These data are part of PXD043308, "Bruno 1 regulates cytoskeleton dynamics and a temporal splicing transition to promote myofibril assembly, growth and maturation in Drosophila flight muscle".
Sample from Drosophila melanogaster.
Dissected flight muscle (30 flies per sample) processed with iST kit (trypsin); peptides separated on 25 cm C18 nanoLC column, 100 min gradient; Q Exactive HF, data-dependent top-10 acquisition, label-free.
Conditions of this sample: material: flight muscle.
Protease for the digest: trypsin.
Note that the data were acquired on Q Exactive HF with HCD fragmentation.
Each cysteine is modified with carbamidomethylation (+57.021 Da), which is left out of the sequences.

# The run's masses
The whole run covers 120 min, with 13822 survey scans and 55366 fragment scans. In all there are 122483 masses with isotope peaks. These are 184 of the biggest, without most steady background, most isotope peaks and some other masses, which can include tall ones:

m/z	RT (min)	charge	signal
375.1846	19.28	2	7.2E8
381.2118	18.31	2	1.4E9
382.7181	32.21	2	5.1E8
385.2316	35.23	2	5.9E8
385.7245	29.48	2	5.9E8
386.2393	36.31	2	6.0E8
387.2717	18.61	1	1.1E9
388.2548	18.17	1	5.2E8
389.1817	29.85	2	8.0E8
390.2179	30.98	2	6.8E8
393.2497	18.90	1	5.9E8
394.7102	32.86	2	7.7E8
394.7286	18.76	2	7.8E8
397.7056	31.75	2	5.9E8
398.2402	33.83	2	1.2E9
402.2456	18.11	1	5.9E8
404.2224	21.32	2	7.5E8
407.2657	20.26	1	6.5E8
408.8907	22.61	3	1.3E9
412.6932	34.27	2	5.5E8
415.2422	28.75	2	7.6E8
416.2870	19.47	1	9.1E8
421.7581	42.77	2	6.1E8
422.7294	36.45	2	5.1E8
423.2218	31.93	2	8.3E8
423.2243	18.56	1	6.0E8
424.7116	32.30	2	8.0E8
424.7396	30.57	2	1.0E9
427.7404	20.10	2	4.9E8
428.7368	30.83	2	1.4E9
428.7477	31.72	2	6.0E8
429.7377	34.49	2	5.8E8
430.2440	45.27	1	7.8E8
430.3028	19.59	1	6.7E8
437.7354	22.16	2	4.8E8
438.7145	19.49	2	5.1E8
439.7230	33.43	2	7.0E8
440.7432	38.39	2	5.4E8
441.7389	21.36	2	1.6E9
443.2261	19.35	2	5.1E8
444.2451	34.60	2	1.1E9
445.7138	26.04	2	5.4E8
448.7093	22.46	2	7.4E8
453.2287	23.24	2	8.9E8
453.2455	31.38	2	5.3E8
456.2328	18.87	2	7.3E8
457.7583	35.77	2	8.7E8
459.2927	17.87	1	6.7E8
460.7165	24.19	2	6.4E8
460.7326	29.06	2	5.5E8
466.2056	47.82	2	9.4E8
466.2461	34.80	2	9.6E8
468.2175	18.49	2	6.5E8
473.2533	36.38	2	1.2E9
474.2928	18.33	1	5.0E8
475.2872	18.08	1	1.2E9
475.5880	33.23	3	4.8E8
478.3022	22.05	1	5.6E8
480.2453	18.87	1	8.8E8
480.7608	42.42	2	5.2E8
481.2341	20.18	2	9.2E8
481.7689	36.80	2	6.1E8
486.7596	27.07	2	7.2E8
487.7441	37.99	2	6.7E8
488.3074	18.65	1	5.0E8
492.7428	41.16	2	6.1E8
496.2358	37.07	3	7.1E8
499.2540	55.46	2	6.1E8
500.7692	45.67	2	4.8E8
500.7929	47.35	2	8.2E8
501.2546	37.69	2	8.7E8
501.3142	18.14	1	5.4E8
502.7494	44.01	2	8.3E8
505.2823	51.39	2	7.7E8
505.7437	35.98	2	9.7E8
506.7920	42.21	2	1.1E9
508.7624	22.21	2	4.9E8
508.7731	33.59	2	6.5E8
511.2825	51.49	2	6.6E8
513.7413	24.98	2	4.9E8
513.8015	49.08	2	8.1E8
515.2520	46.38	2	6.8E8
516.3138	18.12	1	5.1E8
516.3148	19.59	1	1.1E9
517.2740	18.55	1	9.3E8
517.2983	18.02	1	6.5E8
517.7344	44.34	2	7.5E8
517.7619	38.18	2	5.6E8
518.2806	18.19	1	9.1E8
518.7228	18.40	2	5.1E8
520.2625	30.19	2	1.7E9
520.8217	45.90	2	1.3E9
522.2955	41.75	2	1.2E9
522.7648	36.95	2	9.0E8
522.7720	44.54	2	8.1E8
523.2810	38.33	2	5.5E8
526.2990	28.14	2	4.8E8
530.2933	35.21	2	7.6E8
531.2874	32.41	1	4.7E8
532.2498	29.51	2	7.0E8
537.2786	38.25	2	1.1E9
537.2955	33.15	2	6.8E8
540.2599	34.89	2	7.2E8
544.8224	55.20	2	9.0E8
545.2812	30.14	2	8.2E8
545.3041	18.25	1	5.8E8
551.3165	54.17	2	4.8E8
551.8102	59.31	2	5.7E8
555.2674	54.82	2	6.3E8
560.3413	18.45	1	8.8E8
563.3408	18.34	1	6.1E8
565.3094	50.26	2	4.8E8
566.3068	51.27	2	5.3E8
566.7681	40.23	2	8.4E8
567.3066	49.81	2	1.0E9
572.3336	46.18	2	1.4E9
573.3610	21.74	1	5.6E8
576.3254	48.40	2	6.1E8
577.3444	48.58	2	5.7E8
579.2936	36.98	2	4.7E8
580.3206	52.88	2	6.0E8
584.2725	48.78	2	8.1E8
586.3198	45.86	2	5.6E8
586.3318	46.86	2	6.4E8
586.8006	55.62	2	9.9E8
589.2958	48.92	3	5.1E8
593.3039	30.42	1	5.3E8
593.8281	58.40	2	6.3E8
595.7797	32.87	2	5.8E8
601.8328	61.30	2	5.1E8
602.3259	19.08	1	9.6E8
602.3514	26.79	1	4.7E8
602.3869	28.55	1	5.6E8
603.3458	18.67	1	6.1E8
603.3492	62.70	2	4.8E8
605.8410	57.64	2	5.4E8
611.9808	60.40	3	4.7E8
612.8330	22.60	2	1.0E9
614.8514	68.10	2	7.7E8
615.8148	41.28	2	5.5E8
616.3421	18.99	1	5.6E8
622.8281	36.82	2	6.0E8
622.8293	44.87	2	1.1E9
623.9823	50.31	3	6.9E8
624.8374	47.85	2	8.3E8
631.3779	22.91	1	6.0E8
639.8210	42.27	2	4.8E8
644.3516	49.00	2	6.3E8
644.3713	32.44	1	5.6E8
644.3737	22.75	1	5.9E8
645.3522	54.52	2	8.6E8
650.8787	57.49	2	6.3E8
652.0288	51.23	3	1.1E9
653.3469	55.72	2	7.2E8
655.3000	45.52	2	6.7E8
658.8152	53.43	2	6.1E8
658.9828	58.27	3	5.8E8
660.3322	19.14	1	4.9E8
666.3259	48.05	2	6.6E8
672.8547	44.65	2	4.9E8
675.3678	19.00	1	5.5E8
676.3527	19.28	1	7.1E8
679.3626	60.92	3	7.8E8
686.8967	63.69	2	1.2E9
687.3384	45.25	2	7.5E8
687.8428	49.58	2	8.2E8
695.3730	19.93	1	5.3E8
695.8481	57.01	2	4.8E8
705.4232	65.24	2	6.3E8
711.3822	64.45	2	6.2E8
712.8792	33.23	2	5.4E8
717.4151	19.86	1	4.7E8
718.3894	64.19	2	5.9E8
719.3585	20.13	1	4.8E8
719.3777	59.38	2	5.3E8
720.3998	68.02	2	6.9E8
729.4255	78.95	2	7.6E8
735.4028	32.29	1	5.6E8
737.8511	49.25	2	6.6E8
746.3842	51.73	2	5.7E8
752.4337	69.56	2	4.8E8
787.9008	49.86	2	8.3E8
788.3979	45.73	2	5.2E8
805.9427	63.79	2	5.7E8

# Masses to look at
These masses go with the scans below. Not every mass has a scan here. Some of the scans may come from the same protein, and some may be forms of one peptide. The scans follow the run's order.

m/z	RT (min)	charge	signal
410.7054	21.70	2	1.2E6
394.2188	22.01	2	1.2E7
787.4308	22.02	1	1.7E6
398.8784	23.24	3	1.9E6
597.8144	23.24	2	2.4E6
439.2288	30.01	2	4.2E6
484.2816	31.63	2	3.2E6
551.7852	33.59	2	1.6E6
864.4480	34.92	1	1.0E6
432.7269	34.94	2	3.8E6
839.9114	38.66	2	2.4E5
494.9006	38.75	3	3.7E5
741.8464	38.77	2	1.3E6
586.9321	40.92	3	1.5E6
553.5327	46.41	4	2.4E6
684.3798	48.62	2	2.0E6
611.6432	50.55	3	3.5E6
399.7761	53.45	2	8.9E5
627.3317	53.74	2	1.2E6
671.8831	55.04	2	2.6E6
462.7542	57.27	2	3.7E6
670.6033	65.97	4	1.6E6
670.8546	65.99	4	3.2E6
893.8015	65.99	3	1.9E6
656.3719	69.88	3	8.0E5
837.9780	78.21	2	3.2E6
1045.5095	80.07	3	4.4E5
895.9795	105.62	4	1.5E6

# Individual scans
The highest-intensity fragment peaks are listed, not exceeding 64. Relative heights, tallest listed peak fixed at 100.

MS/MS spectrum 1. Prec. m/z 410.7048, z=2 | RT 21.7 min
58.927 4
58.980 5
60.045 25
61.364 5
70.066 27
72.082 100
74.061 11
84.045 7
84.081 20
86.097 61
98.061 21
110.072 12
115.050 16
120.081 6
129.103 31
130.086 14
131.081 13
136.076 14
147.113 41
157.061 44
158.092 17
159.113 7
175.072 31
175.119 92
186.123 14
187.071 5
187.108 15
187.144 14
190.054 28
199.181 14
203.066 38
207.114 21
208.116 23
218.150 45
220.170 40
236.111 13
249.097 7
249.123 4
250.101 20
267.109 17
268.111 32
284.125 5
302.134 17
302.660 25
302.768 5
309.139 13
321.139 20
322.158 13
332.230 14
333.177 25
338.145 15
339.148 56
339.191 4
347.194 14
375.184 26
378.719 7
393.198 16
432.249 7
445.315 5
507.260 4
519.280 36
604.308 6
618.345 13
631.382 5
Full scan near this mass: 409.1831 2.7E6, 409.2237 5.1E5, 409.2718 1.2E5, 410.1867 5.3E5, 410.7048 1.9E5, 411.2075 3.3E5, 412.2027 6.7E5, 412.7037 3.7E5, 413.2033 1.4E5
Annotated peaks:
y1	147.11
y2	218.15
y3	333.18
y4	432.25
y5	519.28
y6	618.35
b2	203.07
b3	302.13
y1-H2O	129.10
y1-NH3	130.09
b3-H2O	284.13
a1	60.05
a2	175.07
imm(V)	72.08
imm(K-NH3)	84.08
Best match: SDVSVDAK
Confidence in the match: 99%
Source protein: LD35843p (Dmel\CG8187, Q7K1W5)

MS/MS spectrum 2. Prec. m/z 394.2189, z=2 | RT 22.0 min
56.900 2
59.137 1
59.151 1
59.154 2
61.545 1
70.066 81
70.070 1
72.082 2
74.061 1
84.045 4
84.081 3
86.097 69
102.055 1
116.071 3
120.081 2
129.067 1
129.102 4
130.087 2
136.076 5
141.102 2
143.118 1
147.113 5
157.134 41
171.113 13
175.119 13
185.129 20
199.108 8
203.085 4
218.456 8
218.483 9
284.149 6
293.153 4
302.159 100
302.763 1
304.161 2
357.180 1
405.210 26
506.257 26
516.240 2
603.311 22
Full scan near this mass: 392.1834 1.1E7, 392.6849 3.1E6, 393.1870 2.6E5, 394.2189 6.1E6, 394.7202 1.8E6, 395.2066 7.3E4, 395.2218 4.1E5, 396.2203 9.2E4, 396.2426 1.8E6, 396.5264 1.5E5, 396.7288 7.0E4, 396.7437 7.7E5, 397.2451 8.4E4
Annotated peaks:
y1	175.12
y2	304.16
y3	405.21
y4	506.26
y5	603.31
y5²⁺	302.16
b2	185.13
y5-H2O²⁺	293.15
a2	157.13
int PT-CO	171.11
int PT	199.11
imm(P)	70.07
imm(T)	74.06
imm(E-H2O)	84.05
imm(L/I)	86.10
imm(E)	102.06
Best match: LAPTTER
Confidence in the match: 98%
Source protein: LD12305p (Dmel\CG4115, Q9VGA3)

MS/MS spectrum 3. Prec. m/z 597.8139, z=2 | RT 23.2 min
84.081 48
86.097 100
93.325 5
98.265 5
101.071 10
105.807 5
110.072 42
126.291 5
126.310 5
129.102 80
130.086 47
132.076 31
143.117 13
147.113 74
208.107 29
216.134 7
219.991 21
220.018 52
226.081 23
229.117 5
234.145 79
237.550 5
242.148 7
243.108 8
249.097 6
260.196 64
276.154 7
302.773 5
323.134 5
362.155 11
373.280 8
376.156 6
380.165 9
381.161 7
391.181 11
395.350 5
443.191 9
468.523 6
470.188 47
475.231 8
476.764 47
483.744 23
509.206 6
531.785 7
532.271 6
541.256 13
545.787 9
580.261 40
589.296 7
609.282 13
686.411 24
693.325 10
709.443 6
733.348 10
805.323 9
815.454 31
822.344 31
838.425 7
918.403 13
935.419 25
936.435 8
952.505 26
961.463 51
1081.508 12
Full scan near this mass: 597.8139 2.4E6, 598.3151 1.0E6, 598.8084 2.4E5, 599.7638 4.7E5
Annotated peaks:
y1	147.11
y2	260.20
y3	373.28
y6	686.41
y7	815.45
y8	952.51
y8²⁺	476.76
b2	243.11
b3	380.17
b4	509.21
b6²⁺	376.16
b7	822.34
b8	935.42
y1-H2O	129.10
y1-NH3	130.09
y9-H2O²⁺	531.79
y9-NH3²⁺	532.27
b2-NH3	226.08
b3-H2O	362.16
b7-NH3	805.32
b8-NH3	918.40
precursor-NH3²⁺	589.30
imm(K-NH3)	84.08
imm(L/I)	86.10
imm(Q)	101.07
imm(H)	110.07
Best match: NQHENQAILK
Confidence in the match: 99%
Source protein: Large ribosomal subunit protein eL33 (RpL35A, Q9VNB9)

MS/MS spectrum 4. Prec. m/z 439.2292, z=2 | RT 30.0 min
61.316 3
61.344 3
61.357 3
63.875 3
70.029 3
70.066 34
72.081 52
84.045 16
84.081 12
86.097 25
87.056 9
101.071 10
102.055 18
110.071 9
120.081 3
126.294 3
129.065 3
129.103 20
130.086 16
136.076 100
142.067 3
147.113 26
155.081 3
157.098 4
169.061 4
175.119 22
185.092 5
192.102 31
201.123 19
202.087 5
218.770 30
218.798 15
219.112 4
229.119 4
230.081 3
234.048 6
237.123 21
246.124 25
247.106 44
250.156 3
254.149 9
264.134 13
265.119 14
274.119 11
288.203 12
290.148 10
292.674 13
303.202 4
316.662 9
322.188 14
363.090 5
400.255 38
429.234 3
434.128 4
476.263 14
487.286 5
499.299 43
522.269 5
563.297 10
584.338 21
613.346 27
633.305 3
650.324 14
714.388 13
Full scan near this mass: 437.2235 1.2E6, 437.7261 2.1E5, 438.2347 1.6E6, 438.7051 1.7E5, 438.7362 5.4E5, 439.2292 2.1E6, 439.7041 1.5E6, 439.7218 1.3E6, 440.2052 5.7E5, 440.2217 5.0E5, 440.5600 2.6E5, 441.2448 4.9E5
Annotated peaks:
y1	175.12
y2	288.20
y4	499.30
y4²⁺	250.16
y5	613.35
y6	714.39
b2	265.12
b2-H2O	247.11
a2	237.12
imm(P)	70.07
imm(L/I)	86.10
imm(N)	87.06
imm(Y)	136.08
Best match: YTNPNLR
Confidence in the match: 99%
Source protein: LD12305p (Dmel\CG4115, Q9VGA3)
Likely co-fragmented peptide: QYPSPGVK (2+), giving y1 147.11, y3 303.20, y4 400.26, y5 487.29, y6 584.34

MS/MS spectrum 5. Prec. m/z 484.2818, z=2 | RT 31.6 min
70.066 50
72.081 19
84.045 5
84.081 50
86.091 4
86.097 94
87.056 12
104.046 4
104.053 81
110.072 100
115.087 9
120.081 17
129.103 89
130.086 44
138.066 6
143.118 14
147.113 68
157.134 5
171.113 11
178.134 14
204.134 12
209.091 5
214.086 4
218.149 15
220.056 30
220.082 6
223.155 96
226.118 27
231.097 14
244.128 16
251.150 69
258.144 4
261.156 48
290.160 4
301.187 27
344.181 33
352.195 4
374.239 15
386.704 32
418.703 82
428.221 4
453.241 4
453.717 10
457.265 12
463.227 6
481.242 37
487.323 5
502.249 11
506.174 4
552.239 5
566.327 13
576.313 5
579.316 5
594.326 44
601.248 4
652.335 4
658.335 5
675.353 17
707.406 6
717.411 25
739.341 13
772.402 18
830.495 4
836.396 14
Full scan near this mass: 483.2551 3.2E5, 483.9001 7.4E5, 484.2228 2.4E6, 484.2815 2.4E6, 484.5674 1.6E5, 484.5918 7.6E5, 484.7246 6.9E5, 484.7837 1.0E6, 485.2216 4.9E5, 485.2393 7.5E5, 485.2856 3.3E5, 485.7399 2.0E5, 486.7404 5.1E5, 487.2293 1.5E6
Annotated peaks:
y1	147.11
y2	261.16
y3	374.24
y4	487.32
y6	717.41
y7	830.50
b2	251.15
b3	352.20
b4	481.24
b5	594.33
b6	707.41
y1-H2O	129.10
y1-NH3	130.09
y2-NH3	244.13
b4-H2O	463.23
b5-H2O	576.31
a2	223.16
a4	453.24
a5	566.33
int TE	231.10
int ITE	344.18
int ITEI	457.27
imm(E-H2O)	84.05
imm(K-NH3)	84.08
imm(L/I)	86.10
imm(N)	87.06
imm(H)	110.07
Best match: HITEIINK
Confidence in the match: 99%
Source protein: IP04554p (Q4QPU9)

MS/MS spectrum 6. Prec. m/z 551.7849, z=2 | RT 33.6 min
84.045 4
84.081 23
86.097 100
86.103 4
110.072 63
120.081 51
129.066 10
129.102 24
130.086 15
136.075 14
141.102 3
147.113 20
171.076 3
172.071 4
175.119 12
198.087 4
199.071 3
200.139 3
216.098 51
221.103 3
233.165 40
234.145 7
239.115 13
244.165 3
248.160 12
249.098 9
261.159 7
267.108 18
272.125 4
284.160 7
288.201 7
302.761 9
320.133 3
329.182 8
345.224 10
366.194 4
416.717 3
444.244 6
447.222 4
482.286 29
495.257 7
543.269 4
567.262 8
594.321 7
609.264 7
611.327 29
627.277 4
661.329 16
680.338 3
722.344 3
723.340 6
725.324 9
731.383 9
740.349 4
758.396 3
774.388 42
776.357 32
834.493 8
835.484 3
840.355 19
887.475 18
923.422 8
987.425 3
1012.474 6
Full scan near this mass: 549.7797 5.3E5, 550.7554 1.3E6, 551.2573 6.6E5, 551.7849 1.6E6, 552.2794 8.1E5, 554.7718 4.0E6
Annotated peaks:
y1	175.12
y2	288.20
y3	345.22
y4	482.29
y5	611.33
y6	774.39
y7	887.48
y7²⁺	444.24
b2	216.10
b3	329.18
b2-H2O	198.09
b2-NH3	199.07
precursor-NH3²⁺	543.27
int EH-CO	239.12
int EH-H2O	249.10
int EH	267.11
imm(E-H2O)	84.05
imm(L/I)	86.10
imm(H)	110.07
imm(Y)	136.08
Best match: TNLYEHGIR
Confidence in the match: 99%
Source protein: N-sulfoglucosamine sulfohydrolase (Sgsh, Q9VE24)

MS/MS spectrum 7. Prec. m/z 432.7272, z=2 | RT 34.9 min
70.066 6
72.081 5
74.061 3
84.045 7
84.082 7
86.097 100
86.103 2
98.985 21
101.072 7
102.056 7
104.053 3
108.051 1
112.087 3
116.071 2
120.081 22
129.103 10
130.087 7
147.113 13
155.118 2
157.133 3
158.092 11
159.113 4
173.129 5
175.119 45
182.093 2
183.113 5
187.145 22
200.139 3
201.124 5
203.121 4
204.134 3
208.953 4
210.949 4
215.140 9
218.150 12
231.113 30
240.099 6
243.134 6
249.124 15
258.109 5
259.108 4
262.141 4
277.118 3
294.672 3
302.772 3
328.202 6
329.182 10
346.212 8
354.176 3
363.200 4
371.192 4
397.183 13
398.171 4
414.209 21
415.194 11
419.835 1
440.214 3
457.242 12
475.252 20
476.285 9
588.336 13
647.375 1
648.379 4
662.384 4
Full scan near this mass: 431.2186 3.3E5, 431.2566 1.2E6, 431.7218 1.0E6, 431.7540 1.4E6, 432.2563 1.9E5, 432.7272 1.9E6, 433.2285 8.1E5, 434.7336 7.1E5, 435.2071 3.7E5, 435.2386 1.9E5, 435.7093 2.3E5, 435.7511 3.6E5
Annotated peaks:
y1	147.11
y2	218.15
y3	346.21
y4	475.25
y5	588.34
y5²⁺	294.67
b2	277.12
y1-H2O	129.10
y1-NH3	130.09
y2-H2O	200.14
y2-NH3	201.12
y3-NH3	329.18
y4-H2O	457.24
b2-H2O	259.11
a1	102.06
a2	249.12
int LE-CO	215.14
int EQ-H2O	240.10
int LE	243.13
int EQ	258.11
int LEQ	371.19
imm(E-H2O)	84.05
imm(K-NH3)	84.08
imm(L/I)	86.10
imm(Q)	101.07
imm(F)	120.08
Best match: EFLEQAK
Confidence in the match: 95%
Source protein: cAMP-dependent protein kinase catalytic subunit 1 (Pka-C1, P12370)

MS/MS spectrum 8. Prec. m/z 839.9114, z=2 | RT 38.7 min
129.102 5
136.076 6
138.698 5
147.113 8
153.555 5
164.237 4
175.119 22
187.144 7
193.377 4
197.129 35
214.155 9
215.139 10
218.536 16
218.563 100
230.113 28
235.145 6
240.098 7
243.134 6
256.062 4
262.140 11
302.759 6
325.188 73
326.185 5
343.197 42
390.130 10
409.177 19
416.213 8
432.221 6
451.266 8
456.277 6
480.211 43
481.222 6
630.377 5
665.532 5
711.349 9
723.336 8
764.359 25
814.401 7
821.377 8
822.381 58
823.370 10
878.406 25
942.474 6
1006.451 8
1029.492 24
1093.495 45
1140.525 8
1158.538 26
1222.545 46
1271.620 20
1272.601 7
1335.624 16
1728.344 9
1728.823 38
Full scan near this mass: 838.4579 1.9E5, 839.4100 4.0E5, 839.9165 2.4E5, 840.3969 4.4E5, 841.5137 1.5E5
Annotated peaks:
y1	147.11
y2	262.14
y3	409.18
y4	480.21
y7	764.36
y8	878.41
y9	1006.45
y10	1093.50
y11	1222.55
y12	1335.62
b2	215.14
b3	343.20
b4	456.28
y1-H2O	129.10
y4-CH4SO	416.21
y8-CH4SO	814.40
y10-CH4SO	1029.49
y11-CH4SO	1158.54
y12-CH4SO	1271.62
y13-H2O²⁺	723.34
b2-H2O	197.13
b3-H2O	325.19
a2	187.14
int TQ	230.11
int IE	243.13
Best match: ITQIESQNGNIAM[Oxidation]DK via the M+1 peak
Confidence in the match: 99%
Source protein: LD35843p (Dmel\CG8187, Q7K1W5)

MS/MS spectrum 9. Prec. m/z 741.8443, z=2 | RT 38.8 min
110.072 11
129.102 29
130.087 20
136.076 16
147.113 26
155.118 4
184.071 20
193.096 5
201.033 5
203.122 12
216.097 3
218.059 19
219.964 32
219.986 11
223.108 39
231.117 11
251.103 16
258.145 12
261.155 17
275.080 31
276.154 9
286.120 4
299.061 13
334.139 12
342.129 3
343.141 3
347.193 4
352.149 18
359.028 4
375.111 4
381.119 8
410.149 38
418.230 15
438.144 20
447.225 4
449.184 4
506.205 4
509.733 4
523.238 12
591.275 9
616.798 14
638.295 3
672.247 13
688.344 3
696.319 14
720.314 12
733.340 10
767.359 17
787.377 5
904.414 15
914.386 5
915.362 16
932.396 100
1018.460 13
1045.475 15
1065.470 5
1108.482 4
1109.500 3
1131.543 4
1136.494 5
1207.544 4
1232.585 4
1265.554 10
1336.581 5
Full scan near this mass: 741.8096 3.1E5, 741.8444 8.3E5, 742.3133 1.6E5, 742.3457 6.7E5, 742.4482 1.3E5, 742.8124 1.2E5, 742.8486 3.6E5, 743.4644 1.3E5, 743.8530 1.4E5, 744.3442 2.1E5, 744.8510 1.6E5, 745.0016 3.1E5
Annotated peaks:
y1	147.11
y2	276.15
y3	347.19
y4	418.23
y6	696.32
y7	767.36
y8	904.41
y9	1018.46
y9²⁺	509.73
y10	1131.54
y11	1232.59
y11²⁺	616.80
b2	251.10
b3	352.15
b7	787.38
b9	1065.47
b10	1136.49
b11	1207.54
b12	1336.58
y1-H2O	129.10
y1-NH3	130.09
y2-H2O	258.15
b3-H2O	334.14
b4-H2O	447.23
a2	223.11
precursor-NH3²⁺	733.34
imm(H)	110.07
imm(Y)	136.08
Best match: SYTLNHAYDAAEK
Confidence in the match: 99%
Source protein: Hydroxylysine kinase (Hykk, Q8SY12)
Likely co-fragmented peptide: GCGYIPDENTDNK (2+), giving b2 218.06, y2 261.16, b3 275.08, b4 438.14, y5 591.28, y6 720.31, y8 932.40, y9 1045.48

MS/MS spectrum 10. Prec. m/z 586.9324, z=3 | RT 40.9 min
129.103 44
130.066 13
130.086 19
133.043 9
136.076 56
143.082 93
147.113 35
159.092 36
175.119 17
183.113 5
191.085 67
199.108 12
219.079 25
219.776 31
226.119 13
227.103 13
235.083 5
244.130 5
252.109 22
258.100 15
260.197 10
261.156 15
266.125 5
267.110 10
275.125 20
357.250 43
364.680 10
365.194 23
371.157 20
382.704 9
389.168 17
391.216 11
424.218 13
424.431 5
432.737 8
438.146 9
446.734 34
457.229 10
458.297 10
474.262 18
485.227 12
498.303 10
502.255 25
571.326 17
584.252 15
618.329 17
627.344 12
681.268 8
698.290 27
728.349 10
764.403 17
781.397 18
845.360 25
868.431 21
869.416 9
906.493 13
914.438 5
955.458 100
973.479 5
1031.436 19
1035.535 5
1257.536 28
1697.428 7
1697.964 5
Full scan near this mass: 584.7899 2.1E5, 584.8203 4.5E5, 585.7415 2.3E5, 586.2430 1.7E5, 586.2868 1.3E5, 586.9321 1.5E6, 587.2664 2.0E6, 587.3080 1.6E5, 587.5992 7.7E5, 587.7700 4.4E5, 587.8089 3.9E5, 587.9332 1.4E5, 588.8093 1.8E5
Annotated peaks:
y1	147.11
y2	261.16
y3	424.22
y4	584.25
y5	698.29
y6	845.36
y7	1031.44
y9	1257.54
b3	365.19
b4	502.26
b6	728.35
b6²⁺	364.68
b7	914.44
y1-H2O	129.10
y1-NH3	130.09
y2-NH3	244.13
y5-NH3	681.27
b4-NH3	485.23
int NHH	389.17
int NCY	438.15
imm(C(cam))	133.04
imm(Y)	136.08
imm(W)	159.09
Best match: INHHPEWFNCYNK
Confidence in the match: 99%
Source protein: Pterin-4-alpha-carbinolamine dehydratase (Pcd, O76454)

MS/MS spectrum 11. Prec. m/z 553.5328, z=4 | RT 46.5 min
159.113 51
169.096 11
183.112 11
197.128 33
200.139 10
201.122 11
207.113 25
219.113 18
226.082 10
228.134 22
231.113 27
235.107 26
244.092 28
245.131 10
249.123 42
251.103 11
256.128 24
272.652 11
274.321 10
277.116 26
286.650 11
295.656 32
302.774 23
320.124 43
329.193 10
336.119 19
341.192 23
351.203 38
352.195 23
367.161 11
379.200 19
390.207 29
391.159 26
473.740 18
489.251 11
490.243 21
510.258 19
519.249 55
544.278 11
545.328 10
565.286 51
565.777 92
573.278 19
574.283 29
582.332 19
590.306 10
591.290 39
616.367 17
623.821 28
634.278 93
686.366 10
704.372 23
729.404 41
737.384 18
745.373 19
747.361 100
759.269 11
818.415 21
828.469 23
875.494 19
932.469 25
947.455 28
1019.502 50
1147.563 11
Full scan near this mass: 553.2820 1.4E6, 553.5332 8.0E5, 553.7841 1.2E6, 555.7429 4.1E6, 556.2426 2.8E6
Annotated peaks:
y3	390.21
y4	519.25
y6²⁺	352.20
b2	245.13
b4	489.25
Best match: MLFPMALVWMSISLAETNR via the M+1 peak
Confidence in the match: 35%
Source protein: a variant or close relative of NADH-ubiquinone oxidoreductase chain 1 (mt:ND1, P18929), if the peptide is right

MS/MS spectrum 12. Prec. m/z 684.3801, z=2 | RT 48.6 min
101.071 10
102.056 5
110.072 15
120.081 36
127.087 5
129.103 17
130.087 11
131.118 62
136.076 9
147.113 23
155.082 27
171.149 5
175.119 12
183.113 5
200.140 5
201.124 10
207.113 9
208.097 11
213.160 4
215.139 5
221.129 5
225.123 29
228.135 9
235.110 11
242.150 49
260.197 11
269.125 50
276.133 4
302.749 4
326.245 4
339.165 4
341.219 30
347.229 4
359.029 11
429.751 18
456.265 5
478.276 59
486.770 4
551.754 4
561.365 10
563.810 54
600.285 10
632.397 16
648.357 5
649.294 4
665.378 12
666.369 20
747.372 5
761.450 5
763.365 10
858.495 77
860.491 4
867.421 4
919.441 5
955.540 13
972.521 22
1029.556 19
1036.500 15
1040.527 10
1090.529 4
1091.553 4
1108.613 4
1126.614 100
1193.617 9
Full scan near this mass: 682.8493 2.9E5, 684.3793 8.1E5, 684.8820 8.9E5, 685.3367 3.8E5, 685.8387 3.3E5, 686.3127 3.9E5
Annotated peaks:
y1	147.11
y2	260.20
y3	347.23
y5	561.37
y6	632.40
y8	858.50
y8²⁺	429.75
y9²⁺	486.77
y10	1029.56
y11	1126.61
y11²⁺	563.81
b2	242.15
y1-H2O	129.10
y1-NH3	130.09
b2-NH3	225.12
int PG-CO	127.09
int PG	155.08
int LS-H2O	183.11
int LS	201.12
int TL	215.14
int PGN	269.13
imm(Q)	101.07
imm(E)	102.06
Best match: LQPGNPEATLSLK
Confidence in the match: 99%
Source protein: AP complex subunit beta (AP-1-2beta, Q24253)

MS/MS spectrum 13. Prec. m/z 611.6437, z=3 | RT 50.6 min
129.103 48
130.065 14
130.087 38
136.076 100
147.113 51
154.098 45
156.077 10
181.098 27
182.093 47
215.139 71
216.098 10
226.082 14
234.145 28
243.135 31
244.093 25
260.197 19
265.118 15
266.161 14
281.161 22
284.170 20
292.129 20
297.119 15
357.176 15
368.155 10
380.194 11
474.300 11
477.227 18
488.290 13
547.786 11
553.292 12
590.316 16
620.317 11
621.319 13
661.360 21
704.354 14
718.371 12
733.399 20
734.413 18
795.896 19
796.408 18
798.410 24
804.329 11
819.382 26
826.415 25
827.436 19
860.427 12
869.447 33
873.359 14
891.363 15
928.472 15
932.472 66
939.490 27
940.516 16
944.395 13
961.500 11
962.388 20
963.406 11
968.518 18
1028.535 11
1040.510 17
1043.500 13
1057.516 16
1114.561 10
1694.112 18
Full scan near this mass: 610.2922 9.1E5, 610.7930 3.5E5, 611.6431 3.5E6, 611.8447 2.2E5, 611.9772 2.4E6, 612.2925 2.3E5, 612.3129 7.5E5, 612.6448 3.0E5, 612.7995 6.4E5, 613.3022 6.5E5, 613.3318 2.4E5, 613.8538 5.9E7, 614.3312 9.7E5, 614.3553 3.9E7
Annotated peaks:
y1	147.11
y2	234.15
y4	477.23
y5	590.32
y6	661.36
y7	798.41
y8	869.45
y9	968.52
y10²⁺	553.29
y14²⁺	795.90
y15²⁺	860.43
b2	243.14
b3	357.18
y1-H2O	129.10
y1-NH3	130.09
a2	215.14
int LEH	380.19
Best match: LENELEHVAHALNESK
Confidence in the match: 99%
Source protein: LD35843p (Dmel\CG8187, Q7K1W5)

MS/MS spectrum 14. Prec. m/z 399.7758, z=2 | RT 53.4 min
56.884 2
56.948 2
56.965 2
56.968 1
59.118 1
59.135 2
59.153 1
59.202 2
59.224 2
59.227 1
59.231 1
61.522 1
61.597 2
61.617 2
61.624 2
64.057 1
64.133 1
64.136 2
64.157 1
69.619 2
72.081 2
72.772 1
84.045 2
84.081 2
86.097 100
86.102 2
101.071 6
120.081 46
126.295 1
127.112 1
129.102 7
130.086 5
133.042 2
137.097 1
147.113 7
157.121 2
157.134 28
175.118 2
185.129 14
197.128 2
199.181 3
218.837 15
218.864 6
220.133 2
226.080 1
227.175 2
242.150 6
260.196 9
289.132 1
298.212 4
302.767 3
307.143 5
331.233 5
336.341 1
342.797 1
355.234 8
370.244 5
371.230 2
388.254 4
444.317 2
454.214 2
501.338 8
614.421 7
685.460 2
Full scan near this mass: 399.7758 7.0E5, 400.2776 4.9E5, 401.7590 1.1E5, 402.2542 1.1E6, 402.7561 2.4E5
Annotated peaks:
y1	147.11
y2	260.20
y3	388.25
y4	501.34
y5	614.42
y6	685.46
b2	185.13
b3	298.21
y1-H2O	129.10
y1-NH3	130.09
y3-H2O	370.24
y3-NH3	371.23
a2	157.13
int LL-CO	199.18
int LL	227.18
int LQ	242.15
int LLQ	355.23
imm(Q-NH3)	84.05
imm(K-NH3)	84.08
imm(L/I)	86.10
imm(Q)	101.07
Best match: LALLQLK
Confidence in the match: 99%
Source protein: omega-amidase (Dmel\CG8132, Q9VHE4)

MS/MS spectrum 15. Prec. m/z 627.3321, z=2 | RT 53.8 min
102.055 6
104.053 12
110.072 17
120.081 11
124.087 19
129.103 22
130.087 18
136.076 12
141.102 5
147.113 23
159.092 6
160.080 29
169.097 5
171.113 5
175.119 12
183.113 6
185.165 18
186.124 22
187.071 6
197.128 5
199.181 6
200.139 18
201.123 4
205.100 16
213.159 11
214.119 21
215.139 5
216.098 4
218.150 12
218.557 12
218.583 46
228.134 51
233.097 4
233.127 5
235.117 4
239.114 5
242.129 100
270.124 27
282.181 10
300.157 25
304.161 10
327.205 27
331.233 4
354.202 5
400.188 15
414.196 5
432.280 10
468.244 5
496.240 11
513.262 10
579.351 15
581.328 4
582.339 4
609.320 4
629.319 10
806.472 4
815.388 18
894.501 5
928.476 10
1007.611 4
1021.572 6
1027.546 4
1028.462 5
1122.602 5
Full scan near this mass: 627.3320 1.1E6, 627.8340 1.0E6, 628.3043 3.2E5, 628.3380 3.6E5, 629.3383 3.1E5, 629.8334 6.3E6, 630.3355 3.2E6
Annotated peaks:
y1	147.11
y2	218.15
y3	331.23
y4	432.28
y5	579.35
y7	806.47
y9	1021.57
y10	1122.60
b2	233.10
y1-H2O	129.10
y1-NH3	130.09
y2-H2O	200.14
y2-NH3	201.12
a2	205.10
imm(M)	104.05
imm(F)	120.08
Best match: MTTNNIFTIAK
Confidence in the match: 99%
Source protein: AP complex subunit beta (AP-1-2beta, Q24253)

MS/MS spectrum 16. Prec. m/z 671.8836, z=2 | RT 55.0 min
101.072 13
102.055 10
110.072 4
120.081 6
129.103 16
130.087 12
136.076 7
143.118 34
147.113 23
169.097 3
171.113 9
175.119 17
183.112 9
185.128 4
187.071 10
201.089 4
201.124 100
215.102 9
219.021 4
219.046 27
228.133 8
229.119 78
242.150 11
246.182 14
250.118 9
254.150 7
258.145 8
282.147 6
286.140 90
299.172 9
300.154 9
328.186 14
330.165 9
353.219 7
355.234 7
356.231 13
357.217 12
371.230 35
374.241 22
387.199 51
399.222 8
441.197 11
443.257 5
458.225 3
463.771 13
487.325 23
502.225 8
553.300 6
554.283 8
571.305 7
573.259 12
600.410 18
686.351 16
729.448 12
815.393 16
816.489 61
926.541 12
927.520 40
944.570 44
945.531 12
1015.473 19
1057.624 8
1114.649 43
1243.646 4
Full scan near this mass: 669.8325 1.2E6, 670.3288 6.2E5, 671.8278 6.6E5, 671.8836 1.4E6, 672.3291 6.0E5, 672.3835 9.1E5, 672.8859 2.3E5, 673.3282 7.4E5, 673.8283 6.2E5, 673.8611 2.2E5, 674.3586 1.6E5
Annotated peaks:
y1	147.11
y2	246.18
y3	374.24
y4	487.33
y5	600.41
y6	729.45
y7	816.49
y9	1057.62
y10	1114.65
b2	229.12
b3	286.14
b4	399.22
y1-H2O	129.10
y1-NH3	130.09
y3-H2O	356.23
y3-NH3	357.22
y8-H2O	926.54
y8-NH3	927.52
y8-H2O²⁺	463.77
a2	201.12
a3	258.15
a4	371.23
int GI-CO	143.12
int GI	171.11
int EG	187.07
int QV	228.13
int IQ	242.15
int EGI-H2O	282.15
int GIQ	299.17
int EGI	300.15
int SEL	330.17
int LLQ	355.23
int IQSE	458.23
imm(Q)	101.07
imm(E)	102.06
Best match: VEGIQSELLQVK
Confidence in the match: 99%
Source protein: LD35843p (Dmel\CG8187, Q7K1W5)
Likely co-fragmented peptide: VDLAEELADPDR (2+), giving y1 175.12, b2 215.10, b3 328.19, y3 387.20, y4 502.23, y6 686.35, y7 815.39, y9 1015.47

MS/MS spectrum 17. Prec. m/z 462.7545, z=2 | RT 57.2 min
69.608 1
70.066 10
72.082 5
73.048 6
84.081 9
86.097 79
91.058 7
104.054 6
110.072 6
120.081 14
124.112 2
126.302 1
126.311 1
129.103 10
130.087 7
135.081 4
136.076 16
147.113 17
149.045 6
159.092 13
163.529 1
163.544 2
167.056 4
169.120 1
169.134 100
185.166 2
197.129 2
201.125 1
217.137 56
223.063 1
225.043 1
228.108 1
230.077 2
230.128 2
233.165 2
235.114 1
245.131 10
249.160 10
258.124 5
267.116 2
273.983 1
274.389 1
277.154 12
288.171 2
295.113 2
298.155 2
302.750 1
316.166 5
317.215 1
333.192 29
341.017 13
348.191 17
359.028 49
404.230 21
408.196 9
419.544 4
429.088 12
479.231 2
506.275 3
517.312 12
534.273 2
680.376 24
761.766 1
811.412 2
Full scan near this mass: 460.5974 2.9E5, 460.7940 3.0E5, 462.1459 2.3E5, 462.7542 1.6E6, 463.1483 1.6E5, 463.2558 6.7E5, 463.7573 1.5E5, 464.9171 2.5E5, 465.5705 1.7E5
Annotated peaks:
y1	147.11
y2	333.19
y3	404.23
y4	517.31
y5	680.38
y6	811.41
b2	245.13
b3	408.20
y1-H2O	129.10
y1-NH3	130.09
y2-NH3	316.17
a2	217.14
int AW-CO	230.13
int YL-CO	249.16
int AW	258.12
int MY-CO	267.12
int YL	277.15
int MY	295.11
int YLA	348.19
int MYLA	479.23
int YLAW	534.27
imm(K-NH3)	84.08
imm(L/I)	86.10
imm(M)	104.05
imm(Y)	136.08
imm(W)	159.09
Best match: LMYLAWK
Confidence in the match: 99%
Source protein: NADH-ubiquinone oxidoreductase chain 1 (mt:ND1, P18929)

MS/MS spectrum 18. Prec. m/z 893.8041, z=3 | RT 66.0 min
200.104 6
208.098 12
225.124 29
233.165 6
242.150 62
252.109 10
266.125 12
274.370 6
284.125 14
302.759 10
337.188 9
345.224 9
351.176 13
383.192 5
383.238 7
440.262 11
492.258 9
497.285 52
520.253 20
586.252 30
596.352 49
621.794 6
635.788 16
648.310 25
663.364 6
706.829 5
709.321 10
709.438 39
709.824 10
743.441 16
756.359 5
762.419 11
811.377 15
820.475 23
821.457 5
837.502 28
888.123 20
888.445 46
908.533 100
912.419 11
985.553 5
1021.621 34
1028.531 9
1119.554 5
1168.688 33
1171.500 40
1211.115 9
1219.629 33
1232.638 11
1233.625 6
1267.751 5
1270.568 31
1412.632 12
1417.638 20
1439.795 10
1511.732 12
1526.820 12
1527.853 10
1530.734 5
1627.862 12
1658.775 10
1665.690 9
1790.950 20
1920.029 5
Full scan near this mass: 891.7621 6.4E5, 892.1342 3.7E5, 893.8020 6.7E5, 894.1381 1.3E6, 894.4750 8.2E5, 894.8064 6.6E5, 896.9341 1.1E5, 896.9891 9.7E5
Annotated peaks:
y3	383.24
y4	440.26
y5	497.29
y6	596.35
y7	709.44
y8	837.50
y9	908.53
y10	1021.62
y11	1168.69
y12	1267.75
y14	1439.80
y15	1526.82
y16	1627.86
y17	1790.95
y19²⁺	1028.53
y23²⁺	1219.63
b2	242.15
b13	1412.63
b13²⁺	706.83
b14	1511.73
b14²⁺	756.36
b15	1658.78
y8-NH3	820.48
y23-NH3²⁺	1211.12
b2-NH3	225.12
precursor-NH3³⁺	888.12
int AQ	200.10
int GGH	252.11
int HQ	266.13
int PAD	284.13
int VGGH	351.18
int PADV	383.19
int PADVH	520.25
int PADVHQ	648.31
Best match: IQPADVHQYTSGDVFIAQLVGGHVK
Confidence in the match: 99%
Source protein: LD35843p (Dmel\CG8187, Q7K1W5)

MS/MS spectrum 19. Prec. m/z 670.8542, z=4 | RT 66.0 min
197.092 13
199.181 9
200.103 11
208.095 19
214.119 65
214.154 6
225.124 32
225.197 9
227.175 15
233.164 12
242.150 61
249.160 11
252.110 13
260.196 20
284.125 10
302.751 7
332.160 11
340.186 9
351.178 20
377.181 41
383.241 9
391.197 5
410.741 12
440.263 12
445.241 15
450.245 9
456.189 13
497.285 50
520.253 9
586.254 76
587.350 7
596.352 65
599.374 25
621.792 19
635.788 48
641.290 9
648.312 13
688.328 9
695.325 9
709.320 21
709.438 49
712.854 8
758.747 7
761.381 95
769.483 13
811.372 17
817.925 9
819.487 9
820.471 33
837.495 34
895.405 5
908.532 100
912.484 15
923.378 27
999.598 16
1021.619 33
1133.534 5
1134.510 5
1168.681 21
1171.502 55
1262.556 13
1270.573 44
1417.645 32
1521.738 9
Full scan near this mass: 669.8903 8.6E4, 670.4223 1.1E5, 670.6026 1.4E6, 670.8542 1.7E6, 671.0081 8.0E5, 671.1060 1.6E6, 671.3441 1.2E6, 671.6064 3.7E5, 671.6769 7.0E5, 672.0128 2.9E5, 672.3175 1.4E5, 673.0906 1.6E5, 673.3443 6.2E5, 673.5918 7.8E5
Annotated peaks:
y3	383.24
y4	440.26
y5	497.29
y6	596.35
y7	709.44
y8	837.50
y9	908.53
y10	1021.62
y11	1168.68
b2	242.15
y8-NH3	820.47
y8-NH3²⁺	410.74
b2-NH3	225.12
a2	214.15
int AQ	200.10
int VGG	214.12
int GGH	252.11
int PAD	284.13
int VGGH	351.18
int PADVH	520.25
int PADVHQ	648.31
Best match: IQPADVHQYTSGDVFIAQLVGGHVK via the M+1 peak
Confidence in the match: 90%
Source protein: LD35843p (Dmel\CG8187, Q7K1W5)

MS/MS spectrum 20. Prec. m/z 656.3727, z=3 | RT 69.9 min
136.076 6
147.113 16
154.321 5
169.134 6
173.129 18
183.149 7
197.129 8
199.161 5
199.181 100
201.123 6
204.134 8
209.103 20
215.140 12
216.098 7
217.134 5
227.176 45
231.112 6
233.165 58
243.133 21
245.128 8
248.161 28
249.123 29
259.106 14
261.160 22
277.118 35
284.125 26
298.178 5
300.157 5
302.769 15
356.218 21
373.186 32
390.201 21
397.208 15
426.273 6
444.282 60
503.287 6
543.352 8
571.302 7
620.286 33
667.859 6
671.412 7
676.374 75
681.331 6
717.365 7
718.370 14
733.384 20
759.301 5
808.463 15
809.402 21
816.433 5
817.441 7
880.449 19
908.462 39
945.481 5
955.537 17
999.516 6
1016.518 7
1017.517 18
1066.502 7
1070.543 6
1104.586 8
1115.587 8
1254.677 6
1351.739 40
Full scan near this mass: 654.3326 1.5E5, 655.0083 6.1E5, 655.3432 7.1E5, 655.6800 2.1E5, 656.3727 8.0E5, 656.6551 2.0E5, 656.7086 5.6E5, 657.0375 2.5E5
Annotated peaks:
y1	147.11
y2	248.16
y4	444.28
y5	543.35
y6	671.41
y7	808.46
y8	955.54
y11	1254.68
y12	1351.74
y12²⁺	676.37
b2	227.18
b3	356.22
b4	503.29
y4-H2O	426.27
y12-NH3²⁺	667.86
a2	199.18
int VP-CO	169.13
int VT-CO	173.13
int VP	197.13
int VT	201.12
int LE-CO	215.14
int FI-CO	233.17
int LE	243.13
int EF-CO	249.12
int EF-H2O	259.11
int FI	261.16
int EF	277.12
int PGE	284.13
int PVT	298.18
int GEI	300.16
int LEF	390.20
int IPGE	397.21
Best match: LLEFIPGEIFHQVPVTK
Confidence in the match: 99%
Source protein: Hydroxylysine kinase (Hykk, Q8SY12)

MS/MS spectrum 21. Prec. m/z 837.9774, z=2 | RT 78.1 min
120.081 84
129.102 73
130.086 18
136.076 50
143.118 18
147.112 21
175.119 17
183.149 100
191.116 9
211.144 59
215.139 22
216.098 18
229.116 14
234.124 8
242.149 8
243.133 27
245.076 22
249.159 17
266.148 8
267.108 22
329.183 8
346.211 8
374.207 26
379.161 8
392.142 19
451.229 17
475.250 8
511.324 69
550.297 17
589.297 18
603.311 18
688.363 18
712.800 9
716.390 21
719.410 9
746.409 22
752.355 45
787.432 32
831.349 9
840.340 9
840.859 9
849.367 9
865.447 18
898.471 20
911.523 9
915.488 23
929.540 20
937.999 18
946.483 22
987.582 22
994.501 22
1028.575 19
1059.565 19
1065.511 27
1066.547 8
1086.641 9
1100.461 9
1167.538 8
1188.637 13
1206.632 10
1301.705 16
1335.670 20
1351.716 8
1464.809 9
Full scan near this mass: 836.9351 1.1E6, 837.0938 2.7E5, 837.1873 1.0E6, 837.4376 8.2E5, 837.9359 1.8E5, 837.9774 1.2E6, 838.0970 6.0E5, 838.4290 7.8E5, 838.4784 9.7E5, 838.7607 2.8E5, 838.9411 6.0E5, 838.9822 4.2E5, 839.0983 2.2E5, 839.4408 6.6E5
Annotated peaks: nothing assigned
Best match: no confident match

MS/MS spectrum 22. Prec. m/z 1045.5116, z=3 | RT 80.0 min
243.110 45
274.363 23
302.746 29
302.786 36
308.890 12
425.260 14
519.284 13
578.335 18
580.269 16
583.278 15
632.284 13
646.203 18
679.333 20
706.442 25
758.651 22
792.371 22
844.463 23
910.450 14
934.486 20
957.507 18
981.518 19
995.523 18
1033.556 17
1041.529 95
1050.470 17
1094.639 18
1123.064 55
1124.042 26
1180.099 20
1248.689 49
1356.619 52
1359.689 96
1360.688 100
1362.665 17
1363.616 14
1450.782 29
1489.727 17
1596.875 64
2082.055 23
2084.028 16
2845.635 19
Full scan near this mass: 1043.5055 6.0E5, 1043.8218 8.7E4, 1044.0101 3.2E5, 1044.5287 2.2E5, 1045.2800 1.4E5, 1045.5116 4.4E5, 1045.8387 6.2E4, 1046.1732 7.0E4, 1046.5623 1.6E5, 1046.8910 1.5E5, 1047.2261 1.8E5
Annotated peaks:
y6	844.46
y7	981.52
y10	1248.69
y12	1450.78
y18	2082.06
y18²⁺	1041.53
y19²⁺	1123.06
b3	243.11
b6-NH3	646.20
int PAAFNM	632.28
Best match: NAGCEMIIYPAAFNMTTGPLHWELLQR via the M+1 peak
Confidence in the match: 90%
Source protein: omega-amidase (Dmel\CG8132, Q9VHE4)

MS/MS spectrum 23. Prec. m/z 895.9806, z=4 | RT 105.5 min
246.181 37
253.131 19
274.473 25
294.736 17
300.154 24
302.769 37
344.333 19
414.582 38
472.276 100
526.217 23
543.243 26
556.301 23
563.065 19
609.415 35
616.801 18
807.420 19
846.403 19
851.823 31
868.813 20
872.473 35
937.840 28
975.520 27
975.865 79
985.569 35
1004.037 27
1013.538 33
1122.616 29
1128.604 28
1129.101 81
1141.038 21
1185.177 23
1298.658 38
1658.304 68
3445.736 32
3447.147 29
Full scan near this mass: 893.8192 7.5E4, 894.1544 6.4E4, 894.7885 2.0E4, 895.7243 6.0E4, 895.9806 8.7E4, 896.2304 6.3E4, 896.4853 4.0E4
Annotated peaks:
y2	246.18
y4	472.28
y8	872.47
y9	985.57
y10	1122.62
y20²⁺	1128.60
y23³⁺	851.82
y25³⁺	937.84
y26³⁺	975.52
b3	300.15
b5	543.24
b5-NH3	526.22
y20²⁺ iso1	1129.10
Best match: IDAENLLEEAIIHISQAIEQNLHIEVTAPEVK via the M+1 peak
Confidence in the match: 65%
Next best: IDAENLLEEAIIHISQAIEQN[Deamidated]LHIEVTAPEVK (confidence 15%)
Source protein: LD35843p (Dmel\CG8187, Q7K1W5), if the peptide is right

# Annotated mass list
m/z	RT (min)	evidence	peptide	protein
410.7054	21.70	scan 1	SDVSVDAK	LD35843p (Q7K1W5)
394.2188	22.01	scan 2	LAPTTER	LD12305p (Q9VGA3)
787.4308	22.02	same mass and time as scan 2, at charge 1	LAPTTER	LD12305p (Q9VGA3)
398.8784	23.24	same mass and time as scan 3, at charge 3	NQHENQAILK	RpL35A
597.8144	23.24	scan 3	NQHENQAILK	RpL35A
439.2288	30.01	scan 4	YTNPNLR	LD12305p (Q9VGA3)
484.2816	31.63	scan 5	HITEIINK	IP04554p (Q4QPU9)
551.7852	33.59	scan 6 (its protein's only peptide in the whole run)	TNLYEHGIR	Sgsh (rests on one peptide)
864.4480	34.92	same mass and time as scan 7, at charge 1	EFLEQAK	Pka-C1
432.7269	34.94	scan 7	EFLEQAK	Pka-C1
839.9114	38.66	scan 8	ITQIESQNGNIAM[Oxidation]DK via the M+1 peak	LD35843p (Q7K1W5)
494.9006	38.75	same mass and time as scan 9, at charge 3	SYTLNHAYDAAEK	Hykk
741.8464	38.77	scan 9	SYTLNHAYDAAEK	Hykk
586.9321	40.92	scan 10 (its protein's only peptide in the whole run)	INHHPEWFNCYNK	Pcd (rests on one peptide)
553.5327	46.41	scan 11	MLFPMALVWMSISLAETNR via the M+1 peak (only a guess)	a variant or close relative of mt:ND1, if the peptide is right
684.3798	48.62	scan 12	LQPGNPEATLSLK	AP-1-2beta
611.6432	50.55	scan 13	LENELEHVAHALNESK	LD35843p (Q7K1W5)
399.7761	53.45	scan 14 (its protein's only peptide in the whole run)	LALLQLK	omega-amidase (Q9VHE4) (rests on one peptide)
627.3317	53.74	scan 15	MTTNNIFTIAK	AP-1-2beta
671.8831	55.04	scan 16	VEGIQSELLQVK	LD35843p (Q7K1W5)
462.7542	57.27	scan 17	LMYLAWK	mt:ND1
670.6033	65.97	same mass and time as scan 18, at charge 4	IQPADVHQYTSGDVFIAQLVGGHVK	LD35843p (Q7K1W5)
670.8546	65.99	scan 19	IQPADVHQYTSGDVFIAQLVGGHVK via the M+1 peak	LD35843p (Q7K1W5)
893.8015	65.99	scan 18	IQPADVHQYTSGDVFIAQLVGGHVK	LD35843p (Q7K1W5)
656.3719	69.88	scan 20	LLEFIPGEIFHQVPVTK	Hykk
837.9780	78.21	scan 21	no label	-
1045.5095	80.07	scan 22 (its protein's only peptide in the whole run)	NAGCEMIIYPAAFNMTTGPLHWELLQR via the M+1 peak	omega-amidase (Q9VHE4) (rests on one peptide)
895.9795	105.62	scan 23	IDAENLLEEAIIHISQAIEQNLHIEVTAPEVK via the M+1 peak (uncertain)	LD35843p (Q7K1W5), if the peptide is right

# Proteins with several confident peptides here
- Scans 1, 8, 13, 16, 18 and 19: 5 peptides of LD35843p (Dmel\CG8187, Q7K1W5). These scans cover residues 61-85, 126-133, 138-149, 183-197 and 313-328 of its 376 residues. Scan 23 may belong here too.
- Scans 2 and 4: 2 peptides of LD12305p (Dmel\CG4115, Q9VGA3). These scans cover residues 138-144 and 213-219 of its 220 residues.
- Scans 9 and 20: 2 peptides of Hydroxylysine kinase (Hykk, Q8SY12). These scans cover residues 16-28 and 177-193 of its 417 residues.
- Scans 12 and 15: 2 peptides of AP complex subunit beta (AP-1-2beta, Q24253). These scans cover residues 851-861 and 888-900 of its 921 residues.
- Scans 14 and 22: 2 peptides of omega-amidase (Dmel\CG8132, Q9VHE4). These scans cover residues 10-16 and 174-200 of its 283 residues.